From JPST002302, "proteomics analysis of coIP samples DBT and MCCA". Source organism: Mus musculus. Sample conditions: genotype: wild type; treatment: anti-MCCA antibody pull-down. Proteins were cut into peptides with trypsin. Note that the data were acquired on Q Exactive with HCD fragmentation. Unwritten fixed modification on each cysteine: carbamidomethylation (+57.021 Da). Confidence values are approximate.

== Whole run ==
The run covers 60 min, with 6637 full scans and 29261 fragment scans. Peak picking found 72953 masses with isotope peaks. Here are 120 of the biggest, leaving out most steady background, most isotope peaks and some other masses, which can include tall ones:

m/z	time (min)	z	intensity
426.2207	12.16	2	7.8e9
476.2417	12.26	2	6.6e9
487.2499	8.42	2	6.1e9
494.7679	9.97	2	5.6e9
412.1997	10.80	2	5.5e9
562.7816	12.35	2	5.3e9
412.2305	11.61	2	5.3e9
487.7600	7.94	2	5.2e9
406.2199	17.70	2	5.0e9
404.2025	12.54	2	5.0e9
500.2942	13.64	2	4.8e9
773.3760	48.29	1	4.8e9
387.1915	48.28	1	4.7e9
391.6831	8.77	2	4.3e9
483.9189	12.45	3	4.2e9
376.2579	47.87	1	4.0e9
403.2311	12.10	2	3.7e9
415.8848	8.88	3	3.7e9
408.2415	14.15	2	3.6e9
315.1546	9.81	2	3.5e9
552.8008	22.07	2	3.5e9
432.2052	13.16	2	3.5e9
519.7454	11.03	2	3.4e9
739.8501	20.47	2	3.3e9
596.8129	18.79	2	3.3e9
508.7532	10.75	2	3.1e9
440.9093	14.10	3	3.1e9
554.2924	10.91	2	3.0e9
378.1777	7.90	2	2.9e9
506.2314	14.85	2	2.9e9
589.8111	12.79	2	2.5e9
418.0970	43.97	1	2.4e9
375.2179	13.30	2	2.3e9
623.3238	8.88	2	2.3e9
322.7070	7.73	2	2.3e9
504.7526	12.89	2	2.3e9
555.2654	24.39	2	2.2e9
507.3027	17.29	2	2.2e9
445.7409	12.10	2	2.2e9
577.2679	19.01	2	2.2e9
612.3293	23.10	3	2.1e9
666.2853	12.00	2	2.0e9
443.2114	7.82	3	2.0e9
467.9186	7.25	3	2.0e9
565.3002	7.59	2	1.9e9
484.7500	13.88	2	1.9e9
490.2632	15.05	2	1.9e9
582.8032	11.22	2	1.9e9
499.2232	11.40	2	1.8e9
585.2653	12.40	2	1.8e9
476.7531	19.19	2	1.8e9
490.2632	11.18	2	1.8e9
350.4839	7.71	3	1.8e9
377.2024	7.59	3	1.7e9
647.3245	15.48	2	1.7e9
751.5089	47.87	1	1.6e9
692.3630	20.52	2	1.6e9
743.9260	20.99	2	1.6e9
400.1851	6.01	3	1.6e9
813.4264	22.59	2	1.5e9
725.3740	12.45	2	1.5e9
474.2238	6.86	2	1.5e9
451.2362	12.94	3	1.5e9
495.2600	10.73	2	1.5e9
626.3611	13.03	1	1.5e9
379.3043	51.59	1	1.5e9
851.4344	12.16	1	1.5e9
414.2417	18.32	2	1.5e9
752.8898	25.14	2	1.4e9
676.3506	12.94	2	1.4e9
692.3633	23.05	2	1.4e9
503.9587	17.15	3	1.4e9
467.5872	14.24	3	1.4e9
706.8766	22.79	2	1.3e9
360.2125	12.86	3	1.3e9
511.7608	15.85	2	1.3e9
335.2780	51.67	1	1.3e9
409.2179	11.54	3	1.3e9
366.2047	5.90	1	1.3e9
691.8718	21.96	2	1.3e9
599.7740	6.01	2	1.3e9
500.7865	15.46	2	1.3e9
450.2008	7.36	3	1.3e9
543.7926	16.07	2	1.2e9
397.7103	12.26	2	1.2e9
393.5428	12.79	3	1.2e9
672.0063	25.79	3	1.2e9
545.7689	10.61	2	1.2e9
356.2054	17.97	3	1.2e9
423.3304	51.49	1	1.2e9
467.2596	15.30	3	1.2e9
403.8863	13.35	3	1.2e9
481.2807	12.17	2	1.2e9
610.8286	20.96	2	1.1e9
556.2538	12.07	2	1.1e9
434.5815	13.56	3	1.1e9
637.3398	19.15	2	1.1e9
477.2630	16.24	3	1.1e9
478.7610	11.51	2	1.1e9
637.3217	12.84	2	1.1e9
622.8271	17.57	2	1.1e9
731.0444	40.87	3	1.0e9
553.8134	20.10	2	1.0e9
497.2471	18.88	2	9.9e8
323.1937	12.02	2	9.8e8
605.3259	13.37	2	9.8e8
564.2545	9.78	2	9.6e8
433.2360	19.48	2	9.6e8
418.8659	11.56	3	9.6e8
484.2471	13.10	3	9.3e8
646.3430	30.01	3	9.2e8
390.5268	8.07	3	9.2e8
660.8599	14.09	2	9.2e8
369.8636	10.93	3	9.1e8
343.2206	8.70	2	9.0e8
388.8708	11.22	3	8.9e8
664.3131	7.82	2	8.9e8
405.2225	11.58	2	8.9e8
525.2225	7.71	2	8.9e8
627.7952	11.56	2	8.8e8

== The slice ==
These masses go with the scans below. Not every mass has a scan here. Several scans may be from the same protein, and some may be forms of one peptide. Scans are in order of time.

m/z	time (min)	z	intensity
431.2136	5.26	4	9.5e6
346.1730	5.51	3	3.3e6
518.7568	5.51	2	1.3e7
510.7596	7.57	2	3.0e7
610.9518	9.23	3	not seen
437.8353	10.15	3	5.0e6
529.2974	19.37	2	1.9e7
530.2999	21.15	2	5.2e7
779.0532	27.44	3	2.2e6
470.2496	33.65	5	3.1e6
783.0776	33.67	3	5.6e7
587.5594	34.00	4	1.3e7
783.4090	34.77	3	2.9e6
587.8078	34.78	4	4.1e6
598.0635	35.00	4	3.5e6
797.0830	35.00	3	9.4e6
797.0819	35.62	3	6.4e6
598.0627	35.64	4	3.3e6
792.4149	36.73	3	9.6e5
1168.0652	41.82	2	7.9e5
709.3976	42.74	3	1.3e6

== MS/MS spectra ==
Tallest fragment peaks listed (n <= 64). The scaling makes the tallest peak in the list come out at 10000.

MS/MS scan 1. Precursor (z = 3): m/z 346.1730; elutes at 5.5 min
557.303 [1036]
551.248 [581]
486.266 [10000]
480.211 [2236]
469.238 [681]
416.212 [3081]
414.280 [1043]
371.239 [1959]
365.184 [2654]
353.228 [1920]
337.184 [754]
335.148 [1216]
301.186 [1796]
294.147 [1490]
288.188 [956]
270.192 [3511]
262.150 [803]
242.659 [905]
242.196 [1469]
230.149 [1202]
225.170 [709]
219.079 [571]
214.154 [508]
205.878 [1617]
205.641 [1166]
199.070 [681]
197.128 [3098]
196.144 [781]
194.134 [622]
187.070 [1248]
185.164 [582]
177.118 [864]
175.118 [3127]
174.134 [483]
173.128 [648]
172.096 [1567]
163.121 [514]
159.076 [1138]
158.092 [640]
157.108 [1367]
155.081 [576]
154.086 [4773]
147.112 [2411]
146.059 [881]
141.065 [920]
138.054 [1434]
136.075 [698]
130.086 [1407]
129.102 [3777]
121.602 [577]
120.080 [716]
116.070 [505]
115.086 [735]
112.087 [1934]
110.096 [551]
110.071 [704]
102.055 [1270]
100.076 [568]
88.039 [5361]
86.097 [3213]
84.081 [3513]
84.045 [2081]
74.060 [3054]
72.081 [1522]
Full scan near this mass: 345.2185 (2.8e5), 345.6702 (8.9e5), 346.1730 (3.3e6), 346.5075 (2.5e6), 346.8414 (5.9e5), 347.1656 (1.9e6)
Putative IDs:
* RLTDADAM[+15.9949]K (almost certain, 99%)
From: ATP synthase F(1) complex subunit alpha, mitochondrial (Atp5f1a, Q03265)
Matched peaks: y1 2+ 74.06, Imm-K-NH3 84.08, Imm-L/I 86.10, Imm-D 88.04, Imm-R-NH3 112.09, y1-H2O 129.10, y1-NH3 130.09, y1 147.11, b3-H2O 2+ 177.12, y2-CH4SO 230.15, a2 242.20, b2 270.19, y2 294.15, y3-CH4SO 301.19, b3-H2O 353.23, y3 365.18, b3 371.24, y4-CH4SO 416.21, b4-NH3 469.24, y4 480.21, b4 486.27, y5 551.25, b5 557.30

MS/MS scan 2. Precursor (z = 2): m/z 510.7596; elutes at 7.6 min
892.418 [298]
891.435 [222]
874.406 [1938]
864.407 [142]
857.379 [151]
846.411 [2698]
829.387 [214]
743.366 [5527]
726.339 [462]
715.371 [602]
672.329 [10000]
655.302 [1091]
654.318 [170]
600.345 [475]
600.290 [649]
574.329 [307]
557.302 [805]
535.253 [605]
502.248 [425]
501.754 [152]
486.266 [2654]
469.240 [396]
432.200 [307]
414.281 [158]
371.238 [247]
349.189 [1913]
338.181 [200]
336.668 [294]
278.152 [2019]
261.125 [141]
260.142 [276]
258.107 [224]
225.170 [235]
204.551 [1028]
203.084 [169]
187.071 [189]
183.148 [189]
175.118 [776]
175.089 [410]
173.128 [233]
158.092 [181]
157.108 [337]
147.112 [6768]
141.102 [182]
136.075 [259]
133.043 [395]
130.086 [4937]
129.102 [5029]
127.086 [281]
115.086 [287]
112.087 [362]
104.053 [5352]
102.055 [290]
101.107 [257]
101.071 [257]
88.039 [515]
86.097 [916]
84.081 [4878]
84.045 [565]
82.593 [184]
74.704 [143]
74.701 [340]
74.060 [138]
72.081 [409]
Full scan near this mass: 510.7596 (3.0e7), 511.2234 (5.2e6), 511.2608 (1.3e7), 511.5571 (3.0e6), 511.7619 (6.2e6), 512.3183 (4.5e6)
Compared with scan 1, this peptide measures about 15.99 Da lighter. The peaks in common include that scan's b3, b4, b5 and y1. Shifted by that mass: that scan's y2 to 278.15, y3 to 349.19, y5 to 535.25.
Putative IDs:
* RLTDADAMK (almost certain, 99%)
From: ATP synthase F(1) complex subunit alpha, mitochondrial (Atp5f1a, Q03265)
Matched peaks: Imm-T 74.06, Imm-K-NH3 84.08, Imm-L/I 86.10, Imm-D 88.04, Imm-K 101.11, Imm-M 104.05, Imm-R-NH3 112.09, y1-H2O 129.10, y1-NH3 130.09, y1 147.11, internal-AM-CO 175.09, internal-DA 187.07, internal-AM 203.08, internal-ADA 258.11, y2-H2O 260.14, y2-NH3 261.13, y2 278.15, b6 2+ 336.67, y3 349.19, b3 371.24, b4-NH3 469.24, b4 486.27, precursor-H2O 2+ 501.75, precursor-NH3 2+ 502.25, y5 535.25, b5 557.30, b6-H2O 654.32, b6-NH3 655.30, b6 672.33, a7 715.37, b7-NH3 726.34, b7 743.37, a8 846.41, b8-NH3 857.38, y8 864.41, b8 874.41

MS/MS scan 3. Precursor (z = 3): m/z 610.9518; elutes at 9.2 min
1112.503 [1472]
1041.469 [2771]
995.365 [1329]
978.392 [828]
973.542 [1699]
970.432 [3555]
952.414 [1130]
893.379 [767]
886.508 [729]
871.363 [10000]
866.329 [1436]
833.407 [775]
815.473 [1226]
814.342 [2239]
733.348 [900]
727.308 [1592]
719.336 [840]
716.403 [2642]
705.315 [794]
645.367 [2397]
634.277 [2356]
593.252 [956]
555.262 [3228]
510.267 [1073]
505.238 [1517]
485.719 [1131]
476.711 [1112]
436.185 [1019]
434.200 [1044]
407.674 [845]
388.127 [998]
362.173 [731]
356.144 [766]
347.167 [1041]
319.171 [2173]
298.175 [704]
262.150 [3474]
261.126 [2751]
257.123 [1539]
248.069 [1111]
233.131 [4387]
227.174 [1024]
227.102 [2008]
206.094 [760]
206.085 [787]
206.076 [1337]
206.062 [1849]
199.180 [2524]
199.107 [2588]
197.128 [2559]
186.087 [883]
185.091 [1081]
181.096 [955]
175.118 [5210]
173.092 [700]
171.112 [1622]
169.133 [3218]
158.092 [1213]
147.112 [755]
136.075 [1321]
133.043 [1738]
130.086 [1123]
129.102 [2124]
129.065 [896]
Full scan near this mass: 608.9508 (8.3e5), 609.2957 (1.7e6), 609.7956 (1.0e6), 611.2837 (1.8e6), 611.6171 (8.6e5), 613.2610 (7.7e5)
Putative IDs:
* M[+15.9949]LTTAGQAAVGSGDAHGDR (almost certain, 99%)
From: Plakophilin-2 (Pkp2, Q9CQ73)
Matched peaks: internal-AG 129.07, y1-NH3 158.09, internal-AV 171.11, internal-TA 173.09, y1 175.12, internal-GQ 186.09, b2-CH4SO 197.13, a2 233.13, internal-AGQ 257.12, b2 261.13, b3-CH4SO 298.18, y3 347.17, b3 362.17, y8 2+ 407.67, y9 2+ 436.19, y10-H2O 2+ 476.71, y10 2+ 485.72, y5 555.26, b7 719.34, y7 727.31, y8 814.34, y9 871.36, y10-H2O 952.41, y10 970.43, y11 1041.47, y12 1112.50

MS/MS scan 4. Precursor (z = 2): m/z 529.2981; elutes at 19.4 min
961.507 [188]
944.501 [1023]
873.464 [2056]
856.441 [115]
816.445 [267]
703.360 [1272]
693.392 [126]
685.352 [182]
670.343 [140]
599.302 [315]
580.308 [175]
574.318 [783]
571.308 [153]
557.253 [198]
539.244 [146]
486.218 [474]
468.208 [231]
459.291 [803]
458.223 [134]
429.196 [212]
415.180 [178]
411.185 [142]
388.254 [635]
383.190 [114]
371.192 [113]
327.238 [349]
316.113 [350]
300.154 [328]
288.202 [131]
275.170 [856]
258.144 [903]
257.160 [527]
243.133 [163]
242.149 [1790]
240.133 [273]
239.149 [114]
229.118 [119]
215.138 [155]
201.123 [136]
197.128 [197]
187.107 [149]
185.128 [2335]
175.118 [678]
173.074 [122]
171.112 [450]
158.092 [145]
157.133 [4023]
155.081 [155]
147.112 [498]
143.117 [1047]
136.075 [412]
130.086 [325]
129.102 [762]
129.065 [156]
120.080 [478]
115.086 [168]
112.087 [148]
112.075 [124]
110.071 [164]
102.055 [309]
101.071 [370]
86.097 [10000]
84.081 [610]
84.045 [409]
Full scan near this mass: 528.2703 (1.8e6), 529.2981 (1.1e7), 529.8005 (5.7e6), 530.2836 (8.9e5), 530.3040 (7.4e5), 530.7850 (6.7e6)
Putative IDs:
* LEQN[+0.9840]LALQK (highly likely, 90%)
* LEQ[+0.9840]NLALQK (less likely, 5%)
From: Spectrin beta chain (Sptbn4, Q8VIE5)
Matched peaks (best match): Imm-E-H2O 84.05, Imm-K-NH3 84.08, Imm-L/I 86.10, Imm-Q 101.07, Imm-E 102.06, y1-H2O 129.10, y1-NH3 130.09, y1 147.11, internal-LA-CO 157.13, internal-LA 185.13, internal-N[+0.9840]L-CO 201.12, a2 215.14, internal-N[+0.9840]L 229.12, internal-LQ 242.15, b2 243.13, y2-H2O 257.16, y2-NH3 258.14, y2 275.17, internal-N[+0.9840]LA 300.15, b3 371.19, y3 388.25, a4 458.22, y4 459.29, b4-H2O 468.21, b4 486.22, a5 571.31, b5 599.30, b6 670.34, y8 944.50

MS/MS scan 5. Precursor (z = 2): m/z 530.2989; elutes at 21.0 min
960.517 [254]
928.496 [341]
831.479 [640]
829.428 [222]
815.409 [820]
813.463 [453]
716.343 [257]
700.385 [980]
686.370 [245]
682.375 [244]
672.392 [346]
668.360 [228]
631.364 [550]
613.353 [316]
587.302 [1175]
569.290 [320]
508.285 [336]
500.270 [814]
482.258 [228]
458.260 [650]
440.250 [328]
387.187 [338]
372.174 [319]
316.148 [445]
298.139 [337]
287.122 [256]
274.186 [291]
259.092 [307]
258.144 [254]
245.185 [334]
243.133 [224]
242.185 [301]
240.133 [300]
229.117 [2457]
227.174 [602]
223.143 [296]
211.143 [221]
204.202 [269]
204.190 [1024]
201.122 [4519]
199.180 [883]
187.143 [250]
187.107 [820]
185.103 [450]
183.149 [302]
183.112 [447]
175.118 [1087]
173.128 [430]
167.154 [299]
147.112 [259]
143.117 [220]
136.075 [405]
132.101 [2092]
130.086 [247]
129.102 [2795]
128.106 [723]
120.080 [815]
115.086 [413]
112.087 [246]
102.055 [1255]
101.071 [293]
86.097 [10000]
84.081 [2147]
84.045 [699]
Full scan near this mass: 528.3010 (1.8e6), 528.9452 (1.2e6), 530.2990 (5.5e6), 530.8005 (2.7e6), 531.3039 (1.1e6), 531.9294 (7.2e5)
Putative IDs:
* VESLKEELI (about even, 50%)
* VESLKEELL (about even, 50%)
Matched peaks (best match): Imm-E-H2O 84.05, Imm-K-NH3 84.08, Imm-L/I 86.10, Imm-E 102.06, y1 132.10, a2 201.12, y2-H2O 227.17, b2 229.12, internal-KE-H2O 240.13, internal-LK 242.19, internal-EL 243.13, y2 245.19, internal-KE 258.14, internal-EE 259.09, b3-H2O 298.14, b3 316.15, internal-EEL 372.17, internal-KEE 387.19, internal-ESLK 458.26, internal-LKEE 500.27, y5-H2O 613.35, y5 631.36, b6-H2O 668.36, b6 686.37, y7-H2O 813.46, b7 815.41, y7 831.48, b8 928.50, y8 960.52

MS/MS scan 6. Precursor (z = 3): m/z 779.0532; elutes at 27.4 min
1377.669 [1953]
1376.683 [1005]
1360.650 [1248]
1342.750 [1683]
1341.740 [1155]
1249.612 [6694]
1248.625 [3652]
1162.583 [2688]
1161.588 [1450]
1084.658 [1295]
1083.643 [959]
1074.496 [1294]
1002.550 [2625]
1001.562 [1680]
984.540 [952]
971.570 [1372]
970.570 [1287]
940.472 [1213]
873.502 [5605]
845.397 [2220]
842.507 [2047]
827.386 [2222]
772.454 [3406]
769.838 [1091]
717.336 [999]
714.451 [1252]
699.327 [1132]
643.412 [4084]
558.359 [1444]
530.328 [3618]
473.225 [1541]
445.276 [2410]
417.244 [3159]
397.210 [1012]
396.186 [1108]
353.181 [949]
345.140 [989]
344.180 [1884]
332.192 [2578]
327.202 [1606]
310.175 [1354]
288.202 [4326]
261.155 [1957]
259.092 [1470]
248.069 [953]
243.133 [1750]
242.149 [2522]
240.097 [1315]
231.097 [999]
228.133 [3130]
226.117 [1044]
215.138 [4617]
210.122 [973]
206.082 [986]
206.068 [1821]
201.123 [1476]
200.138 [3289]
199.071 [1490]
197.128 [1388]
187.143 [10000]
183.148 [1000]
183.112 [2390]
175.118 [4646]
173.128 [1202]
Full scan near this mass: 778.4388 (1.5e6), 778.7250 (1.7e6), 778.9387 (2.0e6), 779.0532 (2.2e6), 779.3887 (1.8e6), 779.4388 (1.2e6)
Putative IDs:
* QVVSSSEQLQSCQTEIIELR at M+1 (about even, 40%)
* QVVSSSEQLQ[+0.9840]SCQTEIIELR (less likely, 25%)
* QVVSSSEQLQSCQ[+0.9840]TEIIELR (less likely, 20%)
Matched peaks (best match): y1 175.12, a2 200.14, b2-H2O 210.12, internal-EI-CO 215.14, b2 228.13, internal-TE 231.10, internal-QL 242.15, internal-EI 243.13, internal-SC 248.07, y2 288.20, b3-NH3 310.18, b3 327.20, internal-TEI 344.18, internal-SEQ 345.14, b4-NH3 397.21, y3 417.24, y4 530.33, y5 643.41, b7-H2O 699.33, b7 717.34, y6 772.45, b8-H2O 827.39, b8 845.40, y7 873.50, b9-H2O 940.47, y8-NH3 984.54, y8 1001.56, y9 1161.59, y9 13C 1162.58, y10 1248.63, y11 1376.68

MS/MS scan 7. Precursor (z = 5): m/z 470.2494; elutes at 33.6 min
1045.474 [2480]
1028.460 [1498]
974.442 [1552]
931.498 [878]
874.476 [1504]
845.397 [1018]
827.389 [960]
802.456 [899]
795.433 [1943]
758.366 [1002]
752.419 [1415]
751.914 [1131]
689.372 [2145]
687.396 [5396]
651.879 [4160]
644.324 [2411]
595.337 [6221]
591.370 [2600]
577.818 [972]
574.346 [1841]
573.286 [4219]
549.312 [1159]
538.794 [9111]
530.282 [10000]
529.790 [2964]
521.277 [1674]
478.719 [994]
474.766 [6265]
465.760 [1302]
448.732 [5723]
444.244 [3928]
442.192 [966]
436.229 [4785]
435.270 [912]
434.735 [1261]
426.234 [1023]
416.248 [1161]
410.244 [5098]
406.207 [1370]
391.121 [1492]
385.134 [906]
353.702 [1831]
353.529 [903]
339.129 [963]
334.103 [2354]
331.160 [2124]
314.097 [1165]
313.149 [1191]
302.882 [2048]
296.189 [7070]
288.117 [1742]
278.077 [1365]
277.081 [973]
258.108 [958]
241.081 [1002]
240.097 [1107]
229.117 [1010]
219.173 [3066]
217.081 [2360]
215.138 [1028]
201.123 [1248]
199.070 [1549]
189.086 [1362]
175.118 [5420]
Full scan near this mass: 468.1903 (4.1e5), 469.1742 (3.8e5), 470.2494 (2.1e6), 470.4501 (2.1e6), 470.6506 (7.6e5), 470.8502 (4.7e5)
Putative IDs:
* KSDLEANSEALIQEIDFLRR (almost certain, 99%)
Matched peaks: y1 175.12, internal-SE-CO 189.09, internal-SE-H2O 199.07, internal-DL-CO 201.12, internal-SE 217.08, internal-DL 229.12, internal-QE-H2O 240.10, internal-QE 258.11, internal-SEA 288.12, y4 2+ 296.19, b3-H2O 313.15, b3 331.16, y5 2+ 353.70, y6 2+ 410.24, a4 416.25, b4-H2O 426.23, b4 444.24, y7-H2O 2+ 465.76, y7 2+ 474.77, b9-H2O 2+ 478.72, y8-H2O 2+ 529.79, y8-NH3 2+ 530.28, y8 2+ 538.79, b5 573.29, y4-NH3 574.35, y4 591.37, y9 2+ 595.34, b6 644.32, y10 2+ 651.88, y11 2+ 687.40, y5-NH3 689.37, y12 2+ 751.91, y12 2+ 13C 752.42, b7 758.37, y13 2+ 795.43, y6-NH3 802.46, b8-H2O 827.39, b8 845.40, y7-NH3 931.50, b9 974.44, b10 1045.47

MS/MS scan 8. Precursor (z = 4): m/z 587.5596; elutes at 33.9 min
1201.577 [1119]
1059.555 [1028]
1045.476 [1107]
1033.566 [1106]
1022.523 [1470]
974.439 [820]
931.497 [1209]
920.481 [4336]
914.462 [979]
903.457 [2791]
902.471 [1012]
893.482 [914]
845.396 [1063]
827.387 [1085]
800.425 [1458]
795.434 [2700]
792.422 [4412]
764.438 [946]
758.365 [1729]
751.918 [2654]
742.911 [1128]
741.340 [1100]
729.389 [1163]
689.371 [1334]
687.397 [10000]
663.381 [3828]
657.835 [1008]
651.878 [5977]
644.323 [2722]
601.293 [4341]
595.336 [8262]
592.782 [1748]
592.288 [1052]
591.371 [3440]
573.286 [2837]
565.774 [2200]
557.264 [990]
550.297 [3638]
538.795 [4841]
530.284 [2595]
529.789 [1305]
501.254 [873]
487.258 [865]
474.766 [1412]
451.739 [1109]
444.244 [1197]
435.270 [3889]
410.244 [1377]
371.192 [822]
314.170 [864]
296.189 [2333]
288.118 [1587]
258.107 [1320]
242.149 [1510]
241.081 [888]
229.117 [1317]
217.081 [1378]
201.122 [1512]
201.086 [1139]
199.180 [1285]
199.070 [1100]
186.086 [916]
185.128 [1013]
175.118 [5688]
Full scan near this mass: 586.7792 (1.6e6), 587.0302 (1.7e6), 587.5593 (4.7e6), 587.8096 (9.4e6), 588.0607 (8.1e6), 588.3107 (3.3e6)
The same neutral mass as scan 7, in a different charge state and at about the same time. The peaks in common include that scan's y6 2+, y7 2+, y8 2+, y9 2+, y10 2+, y11 2+, y12 2+ and y13 2+.
Putative IDs:
* KSDLEANSEALIQEIDFLRR (almost certain, 99%)
Matched peaks: y1 175.12, internal-AL 185.13, internal-AN 186.09, internal-SE-H2O 199.07, internal-EA 201.09, internal-DL-CO 201.12, internal-SE 217.08, internal-DL 229.12, internal-IQ 242.15, internal-QE 258.11, internal-SEA 288.12, y4 2+ 296.19, internal-LEA 314.17, internal-IQE 371.19, y6 2+ 410.24, b4 444.24, y7 2+ 474.77, y8-H2O 2+ 529.79, y8-NH3 2+ 530.28, y8 2+ 538.80, b5 573.29, y4 591.37, y9 2+ 595.34, b6 644.32, y10 2+ 651.88, y11 2+ 687.40, y5-NH3 689.37, b7-NH3 741.34, y12-H2O 2+ 742.91, y12 2+ 751.92, b7 758.37, y13 2+ 795.43, b8-H2O 827.39, b8 845.40, y7-NH3 931.50, b9 974.44, b10 1045.48, y8-NH3 1059.56

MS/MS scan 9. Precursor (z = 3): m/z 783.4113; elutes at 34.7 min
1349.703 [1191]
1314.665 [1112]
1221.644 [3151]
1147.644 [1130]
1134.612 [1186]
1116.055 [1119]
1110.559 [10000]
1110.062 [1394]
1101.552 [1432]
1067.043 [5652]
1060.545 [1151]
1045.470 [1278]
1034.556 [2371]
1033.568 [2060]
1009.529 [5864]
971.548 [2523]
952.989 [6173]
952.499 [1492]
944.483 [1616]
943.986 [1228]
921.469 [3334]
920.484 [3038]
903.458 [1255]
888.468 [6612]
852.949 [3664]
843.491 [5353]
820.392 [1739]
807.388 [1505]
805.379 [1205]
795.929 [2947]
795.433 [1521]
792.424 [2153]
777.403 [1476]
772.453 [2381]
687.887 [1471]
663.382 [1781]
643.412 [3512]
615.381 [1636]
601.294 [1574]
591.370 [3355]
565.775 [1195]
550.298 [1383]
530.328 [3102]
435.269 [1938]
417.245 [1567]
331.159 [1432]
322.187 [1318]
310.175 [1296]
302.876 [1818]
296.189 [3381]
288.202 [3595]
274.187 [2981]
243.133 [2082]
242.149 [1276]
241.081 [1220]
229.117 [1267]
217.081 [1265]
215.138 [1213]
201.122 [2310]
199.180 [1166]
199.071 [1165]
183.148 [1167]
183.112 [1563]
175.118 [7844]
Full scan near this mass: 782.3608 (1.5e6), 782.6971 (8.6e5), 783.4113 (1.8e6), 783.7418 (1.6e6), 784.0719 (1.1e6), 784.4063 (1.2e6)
Relative to scan 7, this peptide measures about 1.00 Da heavier. Shared peaks include scan 7's b3, b10, y1, y4 and y4 2+. Shifted by that mass, divided by the ion's charge: scan 7's y11 2+ to 687.89, y13 2+ to 795.93.
Putative IDs:
* KSDLEANSEALIQ[+0.9840]EIDFLRR (highly likely, 90%)
Matched peaks: y1 175.12, internal-SE-H2O 199.07, internal-DL-CO 201.12, internal-LE-CO 215.14, internal-SE 217.08, internal-DL 229.12, internal-LE 243.13, y4 2+ 296.19, b3 331.16, y4 591.37, y11 2+ 687.89, precursor-H2O 3+ 777.40, y13 2+ 795.93, y14 2+ 852.95, y15 2+ 888.47, y16-H2O 2+ 943.99, y16-NH3 2+ 944.48, y16 2+ 952.99, y17 2+ 1009.53, b10 1045.47, y8-NH3 1060.55, y18 2+ 1067.04, y19-H2O 2+ 1101.55, y19 2+ 1110.56

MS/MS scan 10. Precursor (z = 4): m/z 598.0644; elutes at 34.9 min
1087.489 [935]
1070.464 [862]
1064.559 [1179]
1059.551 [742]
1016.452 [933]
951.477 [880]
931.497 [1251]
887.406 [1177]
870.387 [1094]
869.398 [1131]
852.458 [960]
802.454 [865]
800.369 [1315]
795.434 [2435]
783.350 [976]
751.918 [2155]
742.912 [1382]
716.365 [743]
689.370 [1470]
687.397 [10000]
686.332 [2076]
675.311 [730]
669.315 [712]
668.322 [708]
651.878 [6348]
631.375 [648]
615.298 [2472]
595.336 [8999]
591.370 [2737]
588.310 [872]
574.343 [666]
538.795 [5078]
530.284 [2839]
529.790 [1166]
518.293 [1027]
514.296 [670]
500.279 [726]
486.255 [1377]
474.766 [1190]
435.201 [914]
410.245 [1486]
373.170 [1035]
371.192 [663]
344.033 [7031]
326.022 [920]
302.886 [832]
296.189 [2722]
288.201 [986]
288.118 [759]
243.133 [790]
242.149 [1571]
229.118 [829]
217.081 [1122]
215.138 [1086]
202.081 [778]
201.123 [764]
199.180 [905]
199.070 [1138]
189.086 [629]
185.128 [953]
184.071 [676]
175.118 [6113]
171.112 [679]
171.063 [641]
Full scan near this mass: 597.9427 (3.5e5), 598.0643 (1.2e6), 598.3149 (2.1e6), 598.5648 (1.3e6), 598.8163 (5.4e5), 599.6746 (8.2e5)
Compared with scan 7, this peptide measures about 42.02 Da heavier. Recurring here: that scan's y6 2+, y7 2+, y8 2+, y9 2+, y10 2+, y11 2+, y12 2+ and y13 2+. Shifted by that mass: that scan's b3 to 373.17, b4 to 486.26, b5 to 615.30, b6 to 686.33, b7 to 800.37.
Putative IDs:
* [+42.0106]-KSDLEANSEALIQEIDFLRR (highly likely, 90%)
Matched peaks: b1 171.11, y1 175.12, internal-NS-H2O 184.07, internal-AL 185.13, internal-SE-CO 189.09, internal-SE-H2O 199.07, internal-DL-CO 201.12, internal-NS 202.08, internal-LE-CO 215.14, internal-SE 217.08, internal-DL 229.12, internal-IQ 242.15, internal-LE 243.13, internal-SEA 288.12, y4 2+ 296.19, internal-IQE 371.19, b3 373.17, y6 2+ 410.25, b8-H2O 2+ 435.20, y7 2+ 474.77, b4 486.26, y8-H2O 2+ 529.79, y8-NH3 2+ 530.28, y8 2+ 538.80, y4-NH3 574.34, y4 591.37, y9 2+ 595.34, b5 615.30, y10 2+ 651.88, b6-H2O 668.32, b6 686.33, y11 2+ 687.40, y5-NH3 689.37, y12-H2O 2+ 742.91, y12 2+ 751.92, b7-NH3 783.35, y13 2+ 795.43, b7 800.37, y6-NH3 802.45, y14 2+ 852.46, b8-H2O 869.40, b8-NH3 870.39, b8 887.41, y7-NH3 931.50, b9 1016.45, y8-NH3 1059.55, b10-NH3 1070.46, b10 1087.49

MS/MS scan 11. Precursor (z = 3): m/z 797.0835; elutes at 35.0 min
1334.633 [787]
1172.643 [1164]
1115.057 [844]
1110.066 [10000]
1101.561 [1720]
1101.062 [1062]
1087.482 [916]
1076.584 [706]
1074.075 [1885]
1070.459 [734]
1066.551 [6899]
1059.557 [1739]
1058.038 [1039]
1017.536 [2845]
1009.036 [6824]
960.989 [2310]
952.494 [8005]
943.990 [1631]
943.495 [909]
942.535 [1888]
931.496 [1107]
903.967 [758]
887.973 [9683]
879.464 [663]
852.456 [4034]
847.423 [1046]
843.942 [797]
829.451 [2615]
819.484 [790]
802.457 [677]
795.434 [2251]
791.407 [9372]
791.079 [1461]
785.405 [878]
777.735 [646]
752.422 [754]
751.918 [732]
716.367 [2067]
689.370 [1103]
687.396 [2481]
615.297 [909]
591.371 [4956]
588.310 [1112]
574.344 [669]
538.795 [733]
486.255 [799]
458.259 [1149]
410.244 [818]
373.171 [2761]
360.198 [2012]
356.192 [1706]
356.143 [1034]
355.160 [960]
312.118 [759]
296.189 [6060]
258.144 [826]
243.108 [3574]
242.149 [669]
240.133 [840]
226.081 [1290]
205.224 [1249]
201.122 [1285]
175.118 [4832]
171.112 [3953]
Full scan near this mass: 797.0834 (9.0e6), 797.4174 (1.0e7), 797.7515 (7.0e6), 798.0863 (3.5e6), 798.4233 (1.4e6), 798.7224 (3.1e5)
Same neutral mass as scan 10, at another charge and at about the same time. Shared peaks include scan 10's y4, y4 2+, y6 2+, y8 2+, y11 2+, y12 2+, y13 2+ and y14 2+.
Putative IDs:
* [+42.0106]-KSDLEANSEALIQEIDFLRR (highly likely, 90%)
Matched peaks: b1 171.11, y1 175.12, b2-H2O 240.13, internal-IQ 242.15, b2 258.14, y4 2+ 296.19, b3-H2O 355.16, b3-NH3 356.14, b3 373.17, y6 2+ 410.24, a4 458.26, b4 486.26, y8 2+ 538.80, y4-NH3 574.34, y4 591.37, b5 615.30, y11 2+ 687.40, y5-NH3 689.37, y12 2+ 751.92, y12 2+ 13C 752.42, precursor-H2O 3+ 791.08, precursor-NH3 3+ 791.41, y13 2+ 795.43, y6-NH3 802.46, y6 819.48, y14-NH3 2+ 843.94, y14 2+ 852.46, y15-NH3 2+ 879.46, y15 2+ 887.97, y7-NH3 931.50, y16-H2O 2+ 943.50, y16-NH3 2+ 943.99, y16 2+ 952.49, y17 2+ 1009.04, y18-NH3 2+ 1058.04, y8-NH3 1059.56, y18 2+ 1066.55, b10-NH3 1070.46, y8 1076.58, b10 1087.48, y19-H2O 2+ 1101.06, y19-NH3 2+ 1101.56, y19 2+ 1110.07, y9-NH3 1172.64

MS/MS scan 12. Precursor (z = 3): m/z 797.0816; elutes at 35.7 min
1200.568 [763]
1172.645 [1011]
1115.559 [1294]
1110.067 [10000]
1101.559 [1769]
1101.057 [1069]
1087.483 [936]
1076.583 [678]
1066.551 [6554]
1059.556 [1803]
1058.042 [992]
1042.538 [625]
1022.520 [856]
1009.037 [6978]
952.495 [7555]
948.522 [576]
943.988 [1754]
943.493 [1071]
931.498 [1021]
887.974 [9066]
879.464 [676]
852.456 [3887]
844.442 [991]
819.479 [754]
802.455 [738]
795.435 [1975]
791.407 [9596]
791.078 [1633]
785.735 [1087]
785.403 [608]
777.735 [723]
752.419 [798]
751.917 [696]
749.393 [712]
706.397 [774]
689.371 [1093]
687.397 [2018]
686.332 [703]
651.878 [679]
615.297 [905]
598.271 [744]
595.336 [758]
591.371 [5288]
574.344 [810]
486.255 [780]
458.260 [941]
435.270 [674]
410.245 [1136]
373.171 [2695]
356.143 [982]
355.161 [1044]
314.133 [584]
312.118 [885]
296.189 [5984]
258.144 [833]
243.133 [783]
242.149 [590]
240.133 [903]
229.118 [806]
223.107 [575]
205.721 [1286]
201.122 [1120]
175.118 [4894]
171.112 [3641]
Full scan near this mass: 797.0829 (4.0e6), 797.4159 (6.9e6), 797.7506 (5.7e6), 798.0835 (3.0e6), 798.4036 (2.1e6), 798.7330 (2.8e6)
The same neutral mass as scan 10, in a different charge state. Recurring here: scan 10's y4 2+, y6 2+, y9 2+, y10 2+, y11 2+, y12 2+, y13 2+ and y14 2+.
Putative IDs:
* [+42.0106]-KSDLEANSEALIQEIDFLRR (highly likely, 90%)
Matched peaks: b1 171.11, y1 175.12, internal-DL-CO 201.12, internal-DL 229.12, b2-H2O 240.13, internal-IQ 242.15, internal-LE 243.13, b2 258.14, y4 2+ 296.19, b3-H2O 355.16, b3-NH3 356.14, b3 373.17, y6 2+ 410.25, a4 458.26, b4 486.26, y4-NH3 574.34, y4 591.37, y9 2+ 595.34, b5-NH3 598.27, b5 615.30, y10 2+ 651.88, b6 686.33, y11 2+ 687.40, y5-NH3 689.37, y5 706.40, y12 2+ 751.92, y12 2+ 13C 752.42, precursor-H2O 3+ 791.08, precursor-NH3 3+ 791.41, y13 2+ 795.44, y6-NH3 802.46, y6 819.48, y14 2+ 852.46, y15-NH3 2+ 879.46, y15 2+ 887.97, y7-NH3 931.50, y16-H2O 2+ 943.49, y16-NH3 2+ 943.99, y7 948.52, y16 2+ 952.50, y17 2+ 1009.04, y18-NH3 2+ 1058.04, y8-NH3 1059.56, y18 2+ 1066.55, y8 1076.58, b10 1087.48, y19-H2O 2+ 1101.06, y19-NH3 2+ 1101.56, y19 2+ 1110.07, y9-NH3 1172.65, b11 1200.57

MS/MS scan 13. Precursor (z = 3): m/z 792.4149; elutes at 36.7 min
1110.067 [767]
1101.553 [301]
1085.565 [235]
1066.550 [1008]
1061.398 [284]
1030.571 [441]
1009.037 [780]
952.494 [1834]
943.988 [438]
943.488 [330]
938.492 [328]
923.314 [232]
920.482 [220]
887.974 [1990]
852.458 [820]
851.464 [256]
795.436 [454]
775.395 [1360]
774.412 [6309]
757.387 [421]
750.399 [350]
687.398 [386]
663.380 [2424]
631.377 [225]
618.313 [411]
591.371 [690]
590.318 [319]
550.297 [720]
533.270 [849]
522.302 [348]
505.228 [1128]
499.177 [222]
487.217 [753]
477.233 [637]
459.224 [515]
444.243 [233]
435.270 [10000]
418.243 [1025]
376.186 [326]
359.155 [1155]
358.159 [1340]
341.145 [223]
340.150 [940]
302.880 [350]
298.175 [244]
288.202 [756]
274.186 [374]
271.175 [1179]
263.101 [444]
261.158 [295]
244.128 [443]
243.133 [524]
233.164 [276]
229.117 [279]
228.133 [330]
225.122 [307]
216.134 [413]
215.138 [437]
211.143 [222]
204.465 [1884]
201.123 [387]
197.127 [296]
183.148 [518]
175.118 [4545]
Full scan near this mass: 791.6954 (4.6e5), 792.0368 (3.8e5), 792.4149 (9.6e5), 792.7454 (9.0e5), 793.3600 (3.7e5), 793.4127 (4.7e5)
Against scan 7, the neutral mass is about 28.01 Da heavier. Shared peaks include that scan's y1, y4, y11 2+ and y13 2+.
Putative IDs:
* K[+27.9949]SDLEANSEALIQEIDFLRR (highly likely, 90%)
Matched peaks: y1 175.12, a2 216.13, b2 244.13, internal-DLE-H2O 340.15, b3-H2O 341.15, internal-DLE 358.16, b3 359.16, internal-IDF 376.19, internal-EIDF 505.23, y4 591.37, y11 2+ 687.40, y13 2+ 795.44, y14 2+ 852.46, y15 2+ 887.97, y16-H2O 2+ 943.49, y16-NH3 2+ 943.99, y16 2+ 952.49, y17 2+ 1009.04, y18 2+ 1066.55, y19-NH3 2+ 1101.55, y19 2+ 1110.07

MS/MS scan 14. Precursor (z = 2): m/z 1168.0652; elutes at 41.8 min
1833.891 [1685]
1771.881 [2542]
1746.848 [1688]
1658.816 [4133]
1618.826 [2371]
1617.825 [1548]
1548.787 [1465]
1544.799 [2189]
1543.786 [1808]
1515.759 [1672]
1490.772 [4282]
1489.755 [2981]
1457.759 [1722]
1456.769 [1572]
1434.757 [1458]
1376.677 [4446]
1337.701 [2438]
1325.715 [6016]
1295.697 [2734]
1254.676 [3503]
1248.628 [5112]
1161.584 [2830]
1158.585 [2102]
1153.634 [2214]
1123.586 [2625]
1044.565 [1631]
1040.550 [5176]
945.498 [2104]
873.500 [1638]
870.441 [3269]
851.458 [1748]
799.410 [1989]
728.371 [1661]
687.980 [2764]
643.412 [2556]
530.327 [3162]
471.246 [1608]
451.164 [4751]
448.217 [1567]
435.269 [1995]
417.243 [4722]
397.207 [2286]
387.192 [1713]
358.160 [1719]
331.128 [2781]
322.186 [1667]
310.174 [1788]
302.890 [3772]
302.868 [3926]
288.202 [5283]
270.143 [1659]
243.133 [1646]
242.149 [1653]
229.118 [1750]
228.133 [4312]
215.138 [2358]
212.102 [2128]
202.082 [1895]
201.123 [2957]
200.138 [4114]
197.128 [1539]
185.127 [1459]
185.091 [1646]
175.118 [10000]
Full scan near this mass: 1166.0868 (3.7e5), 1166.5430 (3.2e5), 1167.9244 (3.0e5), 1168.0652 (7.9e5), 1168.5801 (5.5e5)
Putative IDs:
* Q[+0.9840]VVSSSEQLQSCQTEIIELR (about even, 60%)
* QVVSSSEQLQSCQTEIIELR at M+1 (less likely, 30%)
Matched peaks (best match): y1 175.12, a2 201.12, b2 229.12, y2 288.20, b3-H2O 310.17, b4-H2O 397.21, y3 417.24, y4 530.33, y5 643.41, y7 873.50, y9 1161.58, y10 1248.63, y11 1376.68, y12 1489.76, y13 1617.83, y13 13C 1618.83, y14 1746.85, y15 1833.89

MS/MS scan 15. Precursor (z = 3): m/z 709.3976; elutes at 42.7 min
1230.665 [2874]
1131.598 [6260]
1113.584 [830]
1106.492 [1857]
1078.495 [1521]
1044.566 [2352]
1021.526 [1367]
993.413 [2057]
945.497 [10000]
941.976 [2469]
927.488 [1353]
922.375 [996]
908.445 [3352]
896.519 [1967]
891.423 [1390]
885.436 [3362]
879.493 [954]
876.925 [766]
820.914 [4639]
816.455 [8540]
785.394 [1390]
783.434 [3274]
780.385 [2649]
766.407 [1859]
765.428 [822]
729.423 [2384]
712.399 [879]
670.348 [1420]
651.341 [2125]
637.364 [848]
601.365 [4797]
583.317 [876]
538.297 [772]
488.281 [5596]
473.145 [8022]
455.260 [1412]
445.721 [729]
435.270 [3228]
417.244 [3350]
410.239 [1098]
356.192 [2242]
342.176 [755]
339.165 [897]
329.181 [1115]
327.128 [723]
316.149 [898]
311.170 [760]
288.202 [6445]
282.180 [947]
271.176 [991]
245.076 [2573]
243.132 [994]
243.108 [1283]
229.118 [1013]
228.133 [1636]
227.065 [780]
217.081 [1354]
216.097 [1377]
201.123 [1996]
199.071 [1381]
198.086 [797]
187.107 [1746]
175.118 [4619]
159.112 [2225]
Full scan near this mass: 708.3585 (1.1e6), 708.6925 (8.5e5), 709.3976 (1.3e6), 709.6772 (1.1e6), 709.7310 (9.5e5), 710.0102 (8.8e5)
Putative IDs:
* LNQVQSLIVSVESQLAEIR (almost certain, 99%)
Matched peaks: internal-VS-CO 159.11, y1 175.12, internal-VS 187.11, internal-QS-H2O 198.09, internal-ES-H2O 199.07, internal-SL 201.12, internal-QS 216.10, internal-ES 217.08, b2 228.13, internal-VE 229.12, internal-NQ 243.11, internal-EI 243.13, y2-NH3 271.18, y2 288.20, internal-QSL-H2O 311.17, internal-SVE 316.15, internal-QSL 329.18, b3-NH3 339.17, internal-NQV 342.18, b3 356.19, y3 417.24, b4 455.26, y4 488.28, b5 583.32, y5 601.37, b6 670.35, y6-NH3 712.40, y6 729.42, b7-H2O 765.43, b7-NH3 766.41, b7 783.43, y7 816.46, b8-NH3 879.49, b8 896.52, y8-H2O 927.49, y8 945.50, y9 1044.57, y10-H2O 1113.58, y10 1131.60, y11 1230.67

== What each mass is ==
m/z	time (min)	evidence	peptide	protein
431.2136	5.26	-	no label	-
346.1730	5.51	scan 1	RLTDADAM[+15.9949]K	Atp5f1a
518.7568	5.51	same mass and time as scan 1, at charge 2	RLTDADAM[+15.9949]K	Atp5f1a
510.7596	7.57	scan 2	RLTDADAMK	Atp5f1a
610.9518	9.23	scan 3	M[+15.9949]LTTAGQAAVGSGDAHGDR	Pkp2
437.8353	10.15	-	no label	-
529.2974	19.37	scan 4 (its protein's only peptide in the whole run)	LEQN[+0.9840]LALQK (site uncertain)	Sptbn4 (rests on one peptide)
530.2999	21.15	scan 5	VESLKEELI (I or L uncertain)	-
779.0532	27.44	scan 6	QVVSSSEQLQSCQTEIIELR at M+1 (modification uncertain)	-
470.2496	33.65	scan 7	KSDLEANSEALIQEIDFLRR	-
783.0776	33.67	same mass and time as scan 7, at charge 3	KSDLEANSEALIQEIDFLRR	-
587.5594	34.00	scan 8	KSDLEANSEALIQEIDFLRR	-
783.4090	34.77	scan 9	KSDLEANSEALIQ[+0.9840]EIDFLRR	-
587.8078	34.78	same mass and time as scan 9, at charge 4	KSDLEANSEALIQ[+0.9840]EIDFLRR	-
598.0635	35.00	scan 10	[+42.0106]-KSDLEANSEALIQEIDFLRR	-
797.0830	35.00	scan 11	[+42.0106]-KSDLEANSEALIQEIDFLRR	-
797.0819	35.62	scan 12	[+42.0106]-KSDLEANSEALIQEIDFLRR	-
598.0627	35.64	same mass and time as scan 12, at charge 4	[+42.0106]-KSDLEANSEALIQEIDFLRR	-
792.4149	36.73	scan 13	K[+27.9949]SDLEANSEALIQEIDFLRR	-
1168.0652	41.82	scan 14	Q[+0.9840]VVSSSEQLQSCQTEIIELR (modification uncertain)	-
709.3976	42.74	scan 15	LNQVQSLIVSVESQLAEIR	-